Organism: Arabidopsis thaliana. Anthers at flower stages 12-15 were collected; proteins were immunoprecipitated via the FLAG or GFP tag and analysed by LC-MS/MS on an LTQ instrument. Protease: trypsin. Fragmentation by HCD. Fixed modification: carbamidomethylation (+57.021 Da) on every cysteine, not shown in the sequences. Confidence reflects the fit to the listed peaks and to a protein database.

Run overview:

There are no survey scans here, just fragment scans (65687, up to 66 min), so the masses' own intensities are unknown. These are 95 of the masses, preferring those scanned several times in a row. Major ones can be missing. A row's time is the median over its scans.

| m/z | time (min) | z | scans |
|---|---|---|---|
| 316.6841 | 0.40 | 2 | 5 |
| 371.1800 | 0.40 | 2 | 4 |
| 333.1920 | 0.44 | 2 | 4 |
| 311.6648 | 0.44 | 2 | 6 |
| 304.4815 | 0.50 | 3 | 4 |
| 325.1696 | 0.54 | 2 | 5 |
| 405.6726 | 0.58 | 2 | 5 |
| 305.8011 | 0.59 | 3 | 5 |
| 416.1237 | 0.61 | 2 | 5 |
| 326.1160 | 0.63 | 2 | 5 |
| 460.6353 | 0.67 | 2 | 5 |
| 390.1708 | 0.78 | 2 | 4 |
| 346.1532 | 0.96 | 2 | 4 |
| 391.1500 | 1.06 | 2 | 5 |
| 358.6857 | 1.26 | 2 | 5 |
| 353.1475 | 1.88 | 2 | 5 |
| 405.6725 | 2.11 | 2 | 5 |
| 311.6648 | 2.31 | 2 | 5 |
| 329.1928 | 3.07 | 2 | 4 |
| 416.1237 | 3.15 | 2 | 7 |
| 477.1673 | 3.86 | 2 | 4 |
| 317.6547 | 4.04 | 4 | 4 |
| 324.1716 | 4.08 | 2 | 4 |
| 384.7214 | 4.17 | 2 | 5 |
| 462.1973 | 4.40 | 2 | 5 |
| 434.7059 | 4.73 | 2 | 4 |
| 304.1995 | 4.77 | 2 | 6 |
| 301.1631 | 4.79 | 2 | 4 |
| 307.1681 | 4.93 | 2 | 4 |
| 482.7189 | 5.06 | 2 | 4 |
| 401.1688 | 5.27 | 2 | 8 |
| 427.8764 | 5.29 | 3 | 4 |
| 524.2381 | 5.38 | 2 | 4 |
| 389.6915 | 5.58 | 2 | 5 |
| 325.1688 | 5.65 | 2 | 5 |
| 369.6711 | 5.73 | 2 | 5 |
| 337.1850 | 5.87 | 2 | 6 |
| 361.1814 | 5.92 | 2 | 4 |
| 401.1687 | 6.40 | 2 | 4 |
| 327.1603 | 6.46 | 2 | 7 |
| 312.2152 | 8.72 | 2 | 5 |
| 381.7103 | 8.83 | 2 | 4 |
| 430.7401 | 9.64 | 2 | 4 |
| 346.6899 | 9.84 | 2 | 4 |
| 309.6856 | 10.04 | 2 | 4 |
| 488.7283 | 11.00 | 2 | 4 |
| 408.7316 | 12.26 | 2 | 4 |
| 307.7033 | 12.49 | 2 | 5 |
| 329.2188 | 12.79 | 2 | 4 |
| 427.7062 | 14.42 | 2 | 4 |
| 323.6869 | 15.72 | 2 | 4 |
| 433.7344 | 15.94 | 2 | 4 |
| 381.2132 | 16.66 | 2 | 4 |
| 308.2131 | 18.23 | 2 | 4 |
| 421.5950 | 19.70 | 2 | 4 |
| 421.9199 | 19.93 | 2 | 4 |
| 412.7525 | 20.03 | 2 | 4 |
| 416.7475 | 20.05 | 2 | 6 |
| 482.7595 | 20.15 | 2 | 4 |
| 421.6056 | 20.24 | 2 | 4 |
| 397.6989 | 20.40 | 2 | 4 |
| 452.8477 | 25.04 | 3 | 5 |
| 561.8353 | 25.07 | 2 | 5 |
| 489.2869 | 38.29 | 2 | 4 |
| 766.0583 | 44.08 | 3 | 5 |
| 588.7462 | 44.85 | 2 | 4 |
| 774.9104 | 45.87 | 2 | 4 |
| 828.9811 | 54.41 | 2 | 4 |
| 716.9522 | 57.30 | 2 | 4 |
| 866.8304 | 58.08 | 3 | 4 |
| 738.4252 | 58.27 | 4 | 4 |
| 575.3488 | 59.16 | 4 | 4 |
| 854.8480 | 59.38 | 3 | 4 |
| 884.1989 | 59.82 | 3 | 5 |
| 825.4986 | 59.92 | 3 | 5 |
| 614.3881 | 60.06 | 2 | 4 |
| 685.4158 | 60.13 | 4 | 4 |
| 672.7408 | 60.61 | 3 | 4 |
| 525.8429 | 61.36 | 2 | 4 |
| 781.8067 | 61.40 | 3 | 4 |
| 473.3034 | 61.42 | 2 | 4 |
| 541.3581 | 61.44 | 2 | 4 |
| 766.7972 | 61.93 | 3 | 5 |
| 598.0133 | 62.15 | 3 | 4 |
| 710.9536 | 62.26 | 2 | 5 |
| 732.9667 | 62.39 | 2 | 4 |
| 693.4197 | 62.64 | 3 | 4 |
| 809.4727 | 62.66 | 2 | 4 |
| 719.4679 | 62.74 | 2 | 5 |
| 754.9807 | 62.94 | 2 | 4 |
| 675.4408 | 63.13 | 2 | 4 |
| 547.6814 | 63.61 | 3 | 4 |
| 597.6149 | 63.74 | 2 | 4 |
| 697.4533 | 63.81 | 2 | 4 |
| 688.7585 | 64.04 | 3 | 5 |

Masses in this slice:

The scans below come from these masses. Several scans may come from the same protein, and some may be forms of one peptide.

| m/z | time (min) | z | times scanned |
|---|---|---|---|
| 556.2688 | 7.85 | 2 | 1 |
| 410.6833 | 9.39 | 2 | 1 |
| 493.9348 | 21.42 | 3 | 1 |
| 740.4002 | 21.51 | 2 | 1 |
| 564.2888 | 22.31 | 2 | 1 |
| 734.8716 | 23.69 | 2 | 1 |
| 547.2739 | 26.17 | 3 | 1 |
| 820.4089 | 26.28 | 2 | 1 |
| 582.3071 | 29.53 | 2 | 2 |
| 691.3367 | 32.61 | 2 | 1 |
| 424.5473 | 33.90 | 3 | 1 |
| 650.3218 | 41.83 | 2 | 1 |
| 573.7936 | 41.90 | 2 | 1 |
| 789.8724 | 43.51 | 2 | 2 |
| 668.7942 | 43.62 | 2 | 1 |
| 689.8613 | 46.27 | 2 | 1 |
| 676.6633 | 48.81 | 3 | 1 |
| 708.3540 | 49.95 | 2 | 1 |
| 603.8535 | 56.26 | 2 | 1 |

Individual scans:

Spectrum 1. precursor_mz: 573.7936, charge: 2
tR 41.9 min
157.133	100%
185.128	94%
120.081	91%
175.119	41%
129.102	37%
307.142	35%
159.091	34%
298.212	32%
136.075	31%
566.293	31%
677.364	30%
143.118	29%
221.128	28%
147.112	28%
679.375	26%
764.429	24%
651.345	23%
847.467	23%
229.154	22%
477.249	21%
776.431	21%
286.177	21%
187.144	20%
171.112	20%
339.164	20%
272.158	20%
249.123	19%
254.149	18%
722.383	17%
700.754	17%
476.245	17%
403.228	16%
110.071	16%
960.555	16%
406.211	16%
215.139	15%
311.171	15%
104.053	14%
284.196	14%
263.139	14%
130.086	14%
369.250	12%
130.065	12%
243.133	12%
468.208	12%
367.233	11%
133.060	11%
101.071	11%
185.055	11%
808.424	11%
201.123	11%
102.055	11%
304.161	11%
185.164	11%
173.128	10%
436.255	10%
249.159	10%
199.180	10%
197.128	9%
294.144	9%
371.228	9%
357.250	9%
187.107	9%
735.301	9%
Peak annotations:
mz,ion
175.119,y(1)
304.161,y(2)
403.228,y(3)
566.293,y(4)
679.375,y(5)
808.424,y(6)
339.164,b(3)
468.208,b(4)
311.171,a(3)
101.071,Imm-Q
102.055,Imm-E
136.075,Imm-Y
Match: (-17.03)-QNLELYVER
Est. probability: 99%

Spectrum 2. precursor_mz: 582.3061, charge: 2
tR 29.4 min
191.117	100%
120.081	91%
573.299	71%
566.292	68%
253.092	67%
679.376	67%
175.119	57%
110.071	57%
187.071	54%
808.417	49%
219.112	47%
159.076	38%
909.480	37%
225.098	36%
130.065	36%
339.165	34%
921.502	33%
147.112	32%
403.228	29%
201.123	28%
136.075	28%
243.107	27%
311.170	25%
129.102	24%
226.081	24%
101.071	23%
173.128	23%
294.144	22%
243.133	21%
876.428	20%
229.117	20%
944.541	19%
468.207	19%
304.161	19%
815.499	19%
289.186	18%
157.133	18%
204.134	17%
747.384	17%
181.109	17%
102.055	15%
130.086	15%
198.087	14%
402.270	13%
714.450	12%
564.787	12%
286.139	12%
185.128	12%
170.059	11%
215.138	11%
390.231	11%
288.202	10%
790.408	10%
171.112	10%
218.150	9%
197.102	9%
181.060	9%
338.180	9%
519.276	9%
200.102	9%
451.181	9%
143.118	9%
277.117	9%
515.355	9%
Relative to scan 1, this peptide measures about 17.03 Da heavier. Recurring here: scan 1's y(1), y(2), y(3), y(4), y(5) and y(6).
Peak annotations:
mz,ion
175.119,y(1)
304.161,y(2)
403.228,y(3)
566.292,y(4)
679.376,y(5)
808.417,y(6)
921.502,y(7)
243.107,b(2)
790.408,y(6)-H2O
225.098,b(2)-H2O
226.081,b(2)-NH3
338.180,b(3)-H2O
339.165,b(3)-NH3
468.207,b(4)-NH3
101.071,a(1)
573.299,precursor-H2O^2
519.276,int LELY
102.055,Imm-E
136.075,Imm-Y
Match: QNLELYVER
Est. probability: 99%
Probable co-eluting peptide: AFETAQIIAAK (2+), giving y(1) 147.112, y(2) 218.150, b(2) 219.112, y(3) 289.186, y(4) 402.270, y(5) 515.355, y(7) 714.450, y(8) 815.499, y(9) 944.541

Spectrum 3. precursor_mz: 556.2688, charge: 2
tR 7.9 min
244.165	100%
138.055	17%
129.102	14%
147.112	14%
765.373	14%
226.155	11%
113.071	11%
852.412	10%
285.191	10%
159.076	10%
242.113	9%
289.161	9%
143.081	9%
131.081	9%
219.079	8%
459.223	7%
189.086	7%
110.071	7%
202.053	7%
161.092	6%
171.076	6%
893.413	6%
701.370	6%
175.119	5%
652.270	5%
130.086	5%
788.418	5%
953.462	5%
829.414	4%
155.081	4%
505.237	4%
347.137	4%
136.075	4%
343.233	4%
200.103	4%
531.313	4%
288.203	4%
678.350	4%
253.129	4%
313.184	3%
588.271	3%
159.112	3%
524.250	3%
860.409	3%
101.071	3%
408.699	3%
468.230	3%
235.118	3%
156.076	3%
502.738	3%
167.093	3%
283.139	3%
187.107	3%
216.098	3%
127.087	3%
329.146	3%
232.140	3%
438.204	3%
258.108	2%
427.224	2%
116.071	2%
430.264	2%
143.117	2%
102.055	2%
Peak annotations:
mz,ion
147.112,y(1)
244.165,y(2)
343.233,y(3)
430.264,y(4)
531.313,y(5)
678.350,y(6)
765.373,y(7)
852.412,y(8)
953.462,y(9)
159.076,b(2)
129.102,y(1)-H2O
130.086,y(1)-NH3
226.155,y(2)-H2O
788.418,y(8)-CH4SO
468.230,y(9)-H2O^2
242.113,b(3)-H2O
329.146,b(4)-H2O
131.081,a(2)
159.112,int SV-CO
161.092,int ST-CO
171.076,int ST-H2O
187.107,int SV
189.086,int ST
Match: ASTSSM(+15.99)TSVPK
Est. probability: 99%

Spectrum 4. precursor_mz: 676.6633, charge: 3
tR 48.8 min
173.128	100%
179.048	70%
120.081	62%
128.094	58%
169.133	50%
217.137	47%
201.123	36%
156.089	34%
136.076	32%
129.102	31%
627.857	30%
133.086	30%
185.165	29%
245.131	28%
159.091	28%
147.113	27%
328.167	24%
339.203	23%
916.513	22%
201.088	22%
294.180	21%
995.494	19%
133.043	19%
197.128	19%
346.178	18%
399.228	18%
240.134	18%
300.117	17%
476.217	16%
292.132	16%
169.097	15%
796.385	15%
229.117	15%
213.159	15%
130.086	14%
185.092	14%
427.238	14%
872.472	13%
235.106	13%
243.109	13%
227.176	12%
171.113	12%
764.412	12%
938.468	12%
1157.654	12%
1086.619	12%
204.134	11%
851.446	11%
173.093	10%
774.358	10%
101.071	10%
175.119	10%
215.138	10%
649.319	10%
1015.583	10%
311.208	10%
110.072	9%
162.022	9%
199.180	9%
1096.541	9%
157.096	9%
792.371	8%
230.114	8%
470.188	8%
Peak annotations:
mz,ion
147.113,y(1)
294.180,y(2)
204.134,y(3)^2
764.412,y(6)
851.446,y(7)
938.468,y(8)
995.494,y(9)
1096.541,y(10)
792.371,y(15)^2
245.131,b(2)
346.178,b(3)
129.102,y(1)-H2O
130.086,y(1)-NH3
328.167,b(3)-H2O
427.238,b(4)-H2O
217.137,a(2)
300.117,int PSD
120.081,Imm-F
159.091,Imm-W
Match: LMTVPSDSTTGSSGNWLFK
Est. probability: 99%
Probable co-eluting peptide: VPAAVDAALQSIAK (2+), giving b(2) 197.128, b(4) 339.203, y(9) 916.513, y(10) 1015.583, y(11) 1086.619, y(12) 1157.654

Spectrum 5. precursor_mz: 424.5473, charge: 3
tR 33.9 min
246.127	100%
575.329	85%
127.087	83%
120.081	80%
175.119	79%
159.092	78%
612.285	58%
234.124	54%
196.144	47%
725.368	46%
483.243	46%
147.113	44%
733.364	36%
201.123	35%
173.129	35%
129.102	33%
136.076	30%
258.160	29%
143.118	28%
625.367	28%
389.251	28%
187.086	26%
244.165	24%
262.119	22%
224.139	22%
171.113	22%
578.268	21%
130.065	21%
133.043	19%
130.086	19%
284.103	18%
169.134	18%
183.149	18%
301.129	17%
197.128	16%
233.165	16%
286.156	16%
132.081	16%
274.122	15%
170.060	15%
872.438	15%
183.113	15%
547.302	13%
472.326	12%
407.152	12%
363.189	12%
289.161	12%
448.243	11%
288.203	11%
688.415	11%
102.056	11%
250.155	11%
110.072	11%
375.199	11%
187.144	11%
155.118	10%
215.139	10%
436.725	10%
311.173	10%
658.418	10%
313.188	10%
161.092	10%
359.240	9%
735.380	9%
Peak annotations: no assignments
Match: unidentified

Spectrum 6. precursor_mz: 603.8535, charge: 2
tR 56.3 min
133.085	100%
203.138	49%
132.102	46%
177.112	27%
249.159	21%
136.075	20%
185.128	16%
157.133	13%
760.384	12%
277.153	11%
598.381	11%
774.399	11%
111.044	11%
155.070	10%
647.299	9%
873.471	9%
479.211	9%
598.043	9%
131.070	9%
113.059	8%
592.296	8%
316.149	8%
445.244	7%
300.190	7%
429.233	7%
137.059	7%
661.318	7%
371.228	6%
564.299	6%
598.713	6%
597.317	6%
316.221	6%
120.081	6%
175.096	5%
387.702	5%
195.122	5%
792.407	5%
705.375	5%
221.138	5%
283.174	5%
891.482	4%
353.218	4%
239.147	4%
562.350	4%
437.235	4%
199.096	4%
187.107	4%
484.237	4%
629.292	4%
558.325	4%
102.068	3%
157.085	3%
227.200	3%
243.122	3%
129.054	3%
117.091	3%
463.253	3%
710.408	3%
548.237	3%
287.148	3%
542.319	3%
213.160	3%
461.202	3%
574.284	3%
Peak annotations:
mz,ion
132.102,y(1)
203.138,y(2)
316.221,y(3)
277.153,b(2)
479.211,b(4)
592.296,b(5)
705.375,b(6)
792.407,b(7)
891.482,b(8)
185.128,y(2)-H2O
461.202,b(4)-H2O
574.284,b(5)-H2O
774.399,b(7)-H2O
873.471,b(8)-H2O
249.159,a(2)
564.299,a(5)
300.190,int LSV
316.149,int LSD
371.228,int SVLA
429.233,int LSDI
136.075,Imm-Y
Match: YLSDILSVLAL
Est. probability: 95%

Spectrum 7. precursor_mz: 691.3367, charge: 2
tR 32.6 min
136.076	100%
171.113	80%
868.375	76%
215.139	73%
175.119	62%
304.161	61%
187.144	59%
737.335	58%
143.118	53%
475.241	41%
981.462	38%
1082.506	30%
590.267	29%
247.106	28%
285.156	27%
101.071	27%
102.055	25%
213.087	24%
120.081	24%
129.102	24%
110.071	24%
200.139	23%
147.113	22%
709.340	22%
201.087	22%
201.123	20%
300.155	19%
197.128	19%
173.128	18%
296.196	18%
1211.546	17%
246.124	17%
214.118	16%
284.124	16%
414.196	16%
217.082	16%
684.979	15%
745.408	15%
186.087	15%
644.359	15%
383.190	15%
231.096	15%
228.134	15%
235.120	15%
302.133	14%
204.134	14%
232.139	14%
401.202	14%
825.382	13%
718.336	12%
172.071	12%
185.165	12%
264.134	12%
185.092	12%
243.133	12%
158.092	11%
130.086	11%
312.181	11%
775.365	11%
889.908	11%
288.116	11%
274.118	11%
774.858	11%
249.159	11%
Peak annotations:
mz,ion
175.119,y(1)
312.181,y(2)
475.241,y(3)
590.267,y(4)
737.335,y(5)
868.375,y(6)
981.462,y(7)
1082.506,y(8)
1211.546,y(9)
171.113,b(2)
300.155,b(3)
401.202,b(4)
158.092,y(1)-NH3
383.190,b(4)-H2O
143.118,a(2)
187.144,int TL-CO
197.128,int TL-H2O
201.087,int AE
213.087,int ET-H2O
215.139,int TL
231.096,int ET
284.124,int AET-H2O
302.133,int AET
102.055,Imm-E
110.071,Imm-H
120.081,Imm-F
136.076,Imm-Y
Match: VAETLMFDYHR
Est. probability: 90%

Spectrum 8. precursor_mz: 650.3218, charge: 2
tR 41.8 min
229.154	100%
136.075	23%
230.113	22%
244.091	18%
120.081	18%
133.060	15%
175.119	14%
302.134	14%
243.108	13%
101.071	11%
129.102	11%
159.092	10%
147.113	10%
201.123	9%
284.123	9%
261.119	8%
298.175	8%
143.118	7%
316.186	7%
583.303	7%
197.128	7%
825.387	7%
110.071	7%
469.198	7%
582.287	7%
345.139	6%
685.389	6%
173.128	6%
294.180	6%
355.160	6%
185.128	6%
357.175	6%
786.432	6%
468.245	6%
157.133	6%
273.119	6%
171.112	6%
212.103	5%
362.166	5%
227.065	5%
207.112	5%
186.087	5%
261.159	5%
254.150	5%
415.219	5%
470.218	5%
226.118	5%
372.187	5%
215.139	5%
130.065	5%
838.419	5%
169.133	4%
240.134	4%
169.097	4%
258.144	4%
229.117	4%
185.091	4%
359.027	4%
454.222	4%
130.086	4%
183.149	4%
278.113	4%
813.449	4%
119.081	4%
Peak annotations:
mz,ion
133.060,y(1)
261.119,y(2)
362.166,y(3)
212.103,b(2)
582.287,b(5)
825.387,b(7)
243.108,y(2)-H2O
244.091,y(2)-NH3
345.139,y(3)-NH3
101.071,Imm-Q
159.092,Imm-W
Match: NPQELWGLTQN
Est. probability: 99%

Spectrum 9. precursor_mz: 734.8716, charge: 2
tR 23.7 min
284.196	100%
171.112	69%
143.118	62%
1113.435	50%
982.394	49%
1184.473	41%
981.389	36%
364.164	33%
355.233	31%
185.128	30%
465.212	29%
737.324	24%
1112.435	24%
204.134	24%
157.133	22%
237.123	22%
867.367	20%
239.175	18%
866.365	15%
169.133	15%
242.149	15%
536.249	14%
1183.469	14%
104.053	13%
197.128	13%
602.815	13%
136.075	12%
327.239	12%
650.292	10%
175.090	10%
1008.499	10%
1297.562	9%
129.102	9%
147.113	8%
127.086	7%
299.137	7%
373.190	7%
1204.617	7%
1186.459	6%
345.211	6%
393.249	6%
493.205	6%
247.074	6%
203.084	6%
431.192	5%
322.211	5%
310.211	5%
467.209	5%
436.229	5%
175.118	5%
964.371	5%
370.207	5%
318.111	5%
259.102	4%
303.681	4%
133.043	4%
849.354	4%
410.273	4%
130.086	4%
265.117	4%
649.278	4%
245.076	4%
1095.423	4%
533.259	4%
Peak annotations:
mz,ion
147.113,y(1)
345.211,y(3)
1008.499,y(9)
1204.617,y(11)
602.815,y(11)^2
265.117,b(2)
129.102,y(1)-H2O
130.086,y(1)-NH3
237.123,a(2)
133.043,Imm-C(cam)
136.075,Imm-Y
Match: TYPVCTITSTPTK
Est. probability: 90%
Probable co-eluting peptide: GILAMDESNATCGK (2+), giving b(2) 171.112, y(2) 204.134, b(3) 284.196, b(4) 355.233, y(3) 364.164, y(4) 465.212, y(5) 536.249, y(6) 650.292, y(7) 737.324, y(8) 866.365, y(9) 981.389, y(10) 1112.435, y(11) 1183.469

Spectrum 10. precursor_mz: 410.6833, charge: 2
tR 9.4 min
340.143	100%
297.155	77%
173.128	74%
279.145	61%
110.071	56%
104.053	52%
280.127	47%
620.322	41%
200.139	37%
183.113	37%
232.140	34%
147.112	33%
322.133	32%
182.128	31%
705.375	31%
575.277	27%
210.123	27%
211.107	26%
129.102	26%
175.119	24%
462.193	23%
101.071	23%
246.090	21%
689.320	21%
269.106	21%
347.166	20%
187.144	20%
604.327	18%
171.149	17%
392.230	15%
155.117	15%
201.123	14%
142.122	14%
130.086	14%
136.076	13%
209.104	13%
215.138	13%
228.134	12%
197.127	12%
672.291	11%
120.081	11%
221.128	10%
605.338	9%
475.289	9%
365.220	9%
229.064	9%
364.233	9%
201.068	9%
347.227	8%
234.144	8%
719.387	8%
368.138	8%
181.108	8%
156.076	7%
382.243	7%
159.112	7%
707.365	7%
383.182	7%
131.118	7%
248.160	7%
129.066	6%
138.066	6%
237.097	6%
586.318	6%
Peak annotations:
mz,ion
175.119,y(1)
232.140,y(2)
347.166,y(3)
462.193,y(4)
575.277,y(5)
689.320,y(6)
246.090,b(2)
672.291,y(6)-NH3
229.064,b(2)-NH3
104.053,Imm-M
Match: MNIDDGR
Est. probability: 99%

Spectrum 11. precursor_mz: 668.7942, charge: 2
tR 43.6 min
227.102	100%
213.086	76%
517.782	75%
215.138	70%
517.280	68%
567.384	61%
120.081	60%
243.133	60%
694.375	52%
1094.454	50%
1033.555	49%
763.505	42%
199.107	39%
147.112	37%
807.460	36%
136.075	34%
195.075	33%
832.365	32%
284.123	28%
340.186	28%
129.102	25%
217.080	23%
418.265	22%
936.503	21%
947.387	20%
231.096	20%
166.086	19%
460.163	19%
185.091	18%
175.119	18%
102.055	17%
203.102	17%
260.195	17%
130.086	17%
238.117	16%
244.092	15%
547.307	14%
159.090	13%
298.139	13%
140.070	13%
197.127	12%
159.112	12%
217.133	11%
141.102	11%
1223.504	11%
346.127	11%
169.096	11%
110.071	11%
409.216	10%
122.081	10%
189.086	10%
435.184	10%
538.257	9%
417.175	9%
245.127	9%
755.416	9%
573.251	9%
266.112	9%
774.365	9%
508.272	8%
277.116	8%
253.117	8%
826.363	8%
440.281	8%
Peak annotations:
mz,ion
175.119,y(1)
409.216,y(3)
538.257,y(4)
832.365,y(6)
947.387,y(7)
1094.454,y(8)
1223.504,y(9)
243.133,b(2)
215.138,a(2)
102.055,Imm-E
120.081,Imm-F
136.075,Imm-Y
Match: IEFDYMEYAR
Est. probability: 99%

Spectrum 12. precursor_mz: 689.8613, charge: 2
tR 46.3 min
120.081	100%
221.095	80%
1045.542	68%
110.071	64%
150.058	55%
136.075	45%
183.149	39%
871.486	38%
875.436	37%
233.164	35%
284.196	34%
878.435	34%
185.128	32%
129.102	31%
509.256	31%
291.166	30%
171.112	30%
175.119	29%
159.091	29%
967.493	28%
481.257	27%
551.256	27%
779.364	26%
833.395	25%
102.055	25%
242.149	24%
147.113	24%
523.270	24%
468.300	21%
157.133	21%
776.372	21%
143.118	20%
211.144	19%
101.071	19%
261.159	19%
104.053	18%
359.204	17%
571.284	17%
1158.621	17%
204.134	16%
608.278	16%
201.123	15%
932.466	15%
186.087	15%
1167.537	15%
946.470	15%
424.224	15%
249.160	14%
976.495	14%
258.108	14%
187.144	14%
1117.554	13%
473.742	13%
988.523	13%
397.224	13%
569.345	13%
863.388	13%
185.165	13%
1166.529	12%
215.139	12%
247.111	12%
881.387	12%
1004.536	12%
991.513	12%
Peak annotations:
mz,ion
150.058,y(1)
221.095,y(2)
551.256,b(5)
608.278,b(6)
776.372,b(8)
875.436,b(9)
988.523,b(10)
1045.542,b(11)
523.270,b(11)^2
1158.621,b(12)
242.149,int GLA
284.196,int AVL
101.071,Imm-Q
104.053,Imm-M
110.071,Imm-H
Match: GDIHQGPAVLGLAM
Est. probability: 50%
Other possibilities: GDIHQGPAVIGLAM (50%)

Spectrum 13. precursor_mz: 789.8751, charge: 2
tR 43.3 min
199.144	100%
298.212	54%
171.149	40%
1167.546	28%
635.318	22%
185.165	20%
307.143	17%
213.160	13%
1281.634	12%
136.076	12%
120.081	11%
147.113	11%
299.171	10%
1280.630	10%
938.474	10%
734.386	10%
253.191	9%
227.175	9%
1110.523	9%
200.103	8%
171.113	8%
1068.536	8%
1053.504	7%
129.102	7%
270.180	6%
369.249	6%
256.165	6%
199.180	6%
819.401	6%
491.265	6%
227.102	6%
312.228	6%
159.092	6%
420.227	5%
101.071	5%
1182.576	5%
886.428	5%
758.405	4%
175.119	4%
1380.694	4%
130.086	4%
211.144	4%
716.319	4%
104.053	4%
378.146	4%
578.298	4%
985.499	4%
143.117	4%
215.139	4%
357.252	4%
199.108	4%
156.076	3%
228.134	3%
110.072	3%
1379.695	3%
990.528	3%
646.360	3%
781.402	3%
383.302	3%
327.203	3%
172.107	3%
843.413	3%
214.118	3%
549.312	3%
Peak annotations: no assignments
Match: unidentified

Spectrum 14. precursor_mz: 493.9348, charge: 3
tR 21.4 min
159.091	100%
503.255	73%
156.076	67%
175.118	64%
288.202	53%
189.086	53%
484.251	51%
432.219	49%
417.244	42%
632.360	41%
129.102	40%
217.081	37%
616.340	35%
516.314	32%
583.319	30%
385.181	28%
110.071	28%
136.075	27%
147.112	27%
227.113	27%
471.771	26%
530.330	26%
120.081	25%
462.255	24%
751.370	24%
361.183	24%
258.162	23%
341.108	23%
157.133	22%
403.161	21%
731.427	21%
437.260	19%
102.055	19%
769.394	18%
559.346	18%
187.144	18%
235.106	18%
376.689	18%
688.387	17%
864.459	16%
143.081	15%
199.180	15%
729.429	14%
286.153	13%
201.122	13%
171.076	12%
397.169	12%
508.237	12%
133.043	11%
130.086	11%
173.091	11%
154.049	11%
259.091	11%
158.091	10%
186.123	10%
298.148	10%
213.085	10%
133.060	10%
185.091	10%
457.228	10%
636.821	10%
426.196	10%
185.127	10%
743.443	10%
Peak annotations:
mz,ion
175.118,y(1)
361.183,y(3)
432.219,y(4)
503.255,y(5)
616.340,y(6)
729.429,y(7)
751.370,b(7)
864.459,b(8)
158.091,y(1)-NH3
286.153,y(2)-H2O
213.085,b(2)-NH3
102.055,Imm-E
110.071,Imm-H
Match: QTHSTPVLLAAGER
Est. probability: 90%

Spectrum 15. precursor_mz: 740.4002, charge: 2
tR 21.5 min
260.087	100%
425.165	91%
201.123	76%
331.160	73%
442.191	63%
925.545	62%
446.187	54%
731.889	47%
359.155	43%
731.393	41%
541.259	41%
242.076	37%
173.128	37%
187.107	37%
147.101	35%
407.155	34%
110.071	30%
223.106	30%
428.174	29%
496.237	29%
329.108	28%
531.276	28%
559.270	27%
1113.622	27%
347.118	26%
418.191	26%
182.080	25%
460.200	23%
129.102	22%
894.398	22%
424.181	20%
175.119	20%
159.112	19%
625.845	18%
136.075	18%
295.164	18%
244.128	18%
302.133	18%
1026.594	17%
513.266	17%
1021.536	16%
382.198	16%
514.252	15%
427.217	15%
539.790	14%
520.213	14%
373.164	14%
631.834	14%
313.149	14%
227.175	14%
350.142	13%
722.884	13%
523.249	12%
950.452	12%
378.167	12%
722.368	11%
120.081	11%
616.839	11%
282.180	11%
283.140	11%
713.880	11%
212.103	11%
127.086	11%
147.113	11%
Peak annotations:
mz,ion
175.119,y(1)
925.545,y(9)
1026.594,y(10)
1113.622,y(11)
625.845,y(12)^2
616.839,y(12)-H2O^2
212.103,b(2)-H2O
350.142,b(3)-NH3
731.393,precursor-H2O^2
731.889,precursor-NH3^2
110.071,Imm-H
Match: QTHSTPVLLAAGER
Est. probability: 90%

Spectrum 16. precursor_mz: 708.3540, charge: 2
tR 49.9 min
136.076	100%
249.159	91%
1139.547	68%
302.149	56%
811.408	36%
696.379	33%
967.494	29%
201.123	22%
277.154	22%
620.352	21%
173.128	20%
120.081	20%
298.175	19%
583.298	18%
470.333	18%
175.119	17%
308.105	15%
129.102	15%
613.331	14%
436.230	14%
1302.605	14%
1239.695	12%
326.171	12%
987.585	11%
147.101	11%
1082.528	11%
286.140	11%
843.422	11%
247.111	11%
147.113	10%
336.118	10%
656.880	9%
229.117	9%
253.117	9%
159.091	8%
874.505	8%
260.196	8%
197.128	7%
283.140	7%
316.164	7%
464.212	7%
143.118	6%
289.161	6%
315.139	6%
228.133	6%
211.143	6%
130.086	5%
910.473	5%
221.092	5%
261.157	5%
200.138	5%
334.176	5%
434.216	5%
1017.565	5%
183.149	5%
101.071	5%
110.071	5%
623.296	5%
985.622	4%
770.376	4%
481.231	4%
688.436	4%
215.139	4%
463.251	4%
Peak annotations:
mz,ion
175.119,y(1)
289.161,y(2)
436.230,y(3)
583.298,y(4)
696.379,y(5)
811.408,y(6)
910.473,y(7)
967.494,y(8)
1082.528,y(9)
1139.547,y(10)
1302.605,y(11)
277.154,b(2)
334.176,b(3)
316.164,b(3)-H2O
249.159,a(2)
201.123,int DL-CO
221.092,int YG
229.117,int DL
261.157,int LF
336.118,int YGD
120.081,Imm-F
136.076,Imm-Y
Match: IYGDGVDLFFNR
Est. probability: 99%

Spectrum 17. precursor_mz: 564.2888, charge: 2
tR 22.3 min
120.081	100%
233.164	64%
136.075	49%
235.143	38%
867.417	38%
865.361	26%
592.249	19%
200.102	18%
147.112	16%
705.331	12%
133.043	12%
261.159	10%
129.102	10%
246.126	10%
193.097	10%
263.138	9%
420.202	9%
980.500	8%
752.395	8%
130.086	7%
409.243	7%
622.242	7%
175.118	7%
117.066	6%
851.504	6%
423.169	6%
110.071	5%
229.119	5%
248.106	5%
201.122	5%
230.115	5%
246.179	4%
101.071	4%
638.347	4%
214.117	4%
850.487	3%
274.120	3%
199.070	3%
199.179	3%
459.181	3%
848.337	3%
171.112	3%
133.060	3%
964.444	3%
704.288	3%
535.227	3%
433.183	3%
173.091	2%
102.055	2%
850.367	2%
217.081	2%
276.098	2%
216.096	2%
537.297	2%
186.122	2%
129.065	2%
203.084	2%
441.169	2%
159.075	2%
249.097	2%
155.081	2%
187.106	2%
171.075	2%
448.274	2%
Peak annotations:
mz,ion
147.112,y(1)
246.179,y(2)
409.243,y(3)
537.297,y(4)
638.347,y(5)
752.395,y(6)
867.417,y(7)
980.500,y(8)
261.159,b(2)
129.102,y(1)-H2O
130.086,y(1)-NH3
865.361,b(7)-NH3
964.444,b(8)-NH3
233.164,a(2)
201.122,int LD-CO
216.096,int NT
229.119,int LD
230.115,int TQ
235.143,int YV-CO
263.138,int YV
459.181,int DNTQ
101.071,Imm-Q
120.081,Imm-F
136.075,Imm-Y
Match: FLDNTQYVK
Est. probability: 99%

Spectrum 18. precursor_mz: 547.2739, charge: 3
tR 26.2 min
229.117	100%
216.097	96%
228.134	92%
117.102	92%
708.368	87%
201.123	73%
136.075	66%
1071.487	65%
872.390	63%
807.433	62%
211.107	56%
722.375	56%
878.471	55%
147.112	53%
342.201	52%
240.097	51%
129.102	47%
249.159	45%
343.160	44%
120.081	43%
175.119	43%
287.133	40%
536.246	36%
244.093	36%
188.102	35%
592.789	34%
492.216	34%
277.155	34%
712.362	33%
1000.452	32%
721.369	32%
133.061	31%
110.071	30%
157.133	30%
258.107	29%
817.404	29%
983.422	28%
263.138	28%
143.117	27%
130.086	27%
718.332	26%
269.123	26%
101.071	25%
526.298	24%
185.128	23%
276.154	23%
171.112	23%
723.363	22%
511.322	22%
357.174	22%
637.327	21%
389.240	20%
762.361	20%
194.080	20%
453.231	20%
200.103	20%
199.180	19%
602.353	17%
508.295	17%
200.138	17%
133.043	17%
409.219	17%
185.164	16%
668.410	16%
Peak annotations:
mz,ion
147.112,y(1)
276.154,y(2)
389.240,y(3)
526.298,y(4)
712.362,y(6)
872.390,y(7)
1000.452,y(8)
1071.487,y(9)
536.246,y(9)^2
592.789,y(10)^2
228.134,b(2)
343.160,b(3)
129.102,y(1)-H2O
130.086,y(1)-NH3
637.327,y(5)-H2O
983.422,y(8)-NH3
492.216,y(8)-NH3^2
762.361,y(13)-NH3^2
211.107,b(2)-NH3
200.138,a(2)
342.201,int DLL
357.174,int QDL
101.071,Imm-Q
110.071,Imm-H
133.043,Imm-C(cam)
Match: VQDLLAQCGEHLEK
Est. probability: 99%

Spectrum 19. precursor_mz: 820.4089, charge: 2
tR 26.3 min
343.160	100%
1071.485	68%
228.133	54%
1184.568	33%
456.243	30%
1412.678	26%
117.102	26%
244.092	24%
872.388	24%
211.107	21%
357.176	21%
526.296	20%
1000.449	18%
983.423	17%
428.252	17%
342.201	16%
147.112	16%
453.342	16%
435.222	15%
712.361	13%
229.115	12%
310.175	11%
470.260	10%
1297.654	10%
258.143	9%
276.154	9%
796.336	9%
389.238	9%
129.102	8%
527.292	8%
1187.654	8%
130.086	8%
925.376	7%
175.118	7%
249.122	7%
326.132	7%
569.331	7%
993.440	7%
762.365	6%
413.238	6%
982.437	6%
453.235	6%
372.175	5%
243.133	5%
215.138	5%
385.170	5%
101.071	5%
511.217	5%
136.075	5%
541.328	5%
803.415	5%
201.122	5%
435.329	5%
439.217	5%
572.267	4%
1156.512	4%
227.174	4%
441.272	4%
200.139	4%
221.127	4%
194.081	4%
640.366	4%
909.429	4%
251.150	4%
The same neutral mass as scan 18, in a different charge state and at about the same time. The peaks in common include scan 18's y(1), y(2), y(3), y(4), y(6), y(7), y(8) and y(9).
Peak annotations:
mz,ion
147.112,y(1)
276.154,y(2)
389.238,y(3)
526.296,y(4)
712.361,y(6)
872.388,y(7)
1000.449,y(8)
1071.485,y(9)
1184.568,y(10)
1297.654,y(11)
1412.678,y(12)
228.133,b(2)
343.160,b(3)
456.243,b(4)
569.331,b(5)
640.366,b(6)
129.102,y(1)-H2O
130.086,y(1)-NH3
258.143,y(2)-H2O
982.437,y(8)-H2O
983.423,y(8)-NH3
762.365,y(13)-NH3^2
211.107,b(2)-NH3
326.132,b(3)-NH3
439.217,b(4)-NH3
200.139,a(2)
428.252,a(4)
541.328,a(5)
201.122,int DL-CO
215.138,int LE-CO
227.174,int LL
229.115,int DL
243.133,int LE
244.092,int QD
251.150,int HL
342.201,int DLL
357.176,int QDL
413.238,int DLLA
470.260,int QDLL
101.071,Imm-Q
Match: VQDLLAQCGEHLEK
Est. probability: 99%

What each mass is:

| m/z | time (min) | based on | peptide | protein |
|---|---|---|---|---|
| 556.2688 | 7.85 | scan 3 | ASTSSM(+15.99)TSVPK | RPN1A |
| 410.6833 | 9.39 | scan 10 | MNIDDGR | UXS3 (or a close relative) |
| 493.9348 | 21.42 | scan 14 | QTHSTPVLLAAGER | RPN1A (or a close relative) |
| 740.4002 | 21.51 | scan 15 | QTHSTPVLLAAGER | RPN1A (or a close relative) |
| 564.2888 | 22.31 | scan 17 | FLDNTQYVK | RPN1A |
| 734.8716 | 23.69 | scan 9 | TYPVCTITSTPTK | SAE2 |
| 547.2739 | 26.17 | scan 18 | VQDLLAQCGEHLEK | RPN1A |
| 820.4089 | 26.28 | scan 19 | VQDLLAQCGEHLEK | RPN1A |
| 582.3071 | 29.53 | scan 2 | QNLELYVER | RPN1A (or a close relative) |
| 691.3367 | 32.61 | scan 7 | VAETLMFDYHR | UXS3 (or a close relative) |
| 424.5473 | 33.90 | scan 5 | not assigned | - |
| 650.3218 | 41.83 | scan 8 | NPQELWGLTQN | SAE2 |
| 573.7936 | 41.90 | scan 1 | (-17.03)-QNLELYVER | RPN1A (or a close relative) |
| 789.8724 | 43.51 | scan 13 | not assigned | - |
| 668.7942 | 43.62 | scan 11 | IEFDYMEYAR | CK1 |
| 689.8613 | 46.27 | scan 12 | GDIHQGPAVLGLAM (I or L uncertain) | RPN1A (or a close relative) |
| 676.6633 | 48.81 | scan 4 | LMTVPSDSTTGSSGNWLFK | RPN1A |
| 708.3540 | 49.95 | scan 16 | IYGDGVDLFFNR | CK1 |
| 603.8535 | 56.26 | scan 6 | YLSDILSVLAL | RPN1A |

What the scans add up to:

- Scans 1, 2, 3, 4, 6, 12, 14, 15, 17, 18 and 19: 8 peptides of 26S proteasome non-ATPase regulatory subunit 2 homolog A (RPN1A, Q9SIV2). These scans cover residues 48-56, 78-88, 115-125, 266-274, 388-406, 614-641 and 848-861 of its 891 residues. 3 of the peptides could also come from a close relative.
- Scans 7 and 10: 2 peptides of UDP-glucuronic acid decarboxylase 3 (UXS3, Q9FIE8). These scans cover residues 179-189 and 208-214 of its 342 residues. Each could also come from a close relative.
- Scans 8 and 9: 2 peptides of SUMO-activating enzyme subunit 2 (SAE2, Q9SJT1). These scans cover residues 164-176 and 302-312 of its 700 residues.
- Scans 11 and 16: 2 peptides of Probable choline kinase 1 (CK1, Q9M9H6). These scans cover residues 74-85 and 321-330 of its 346 residues.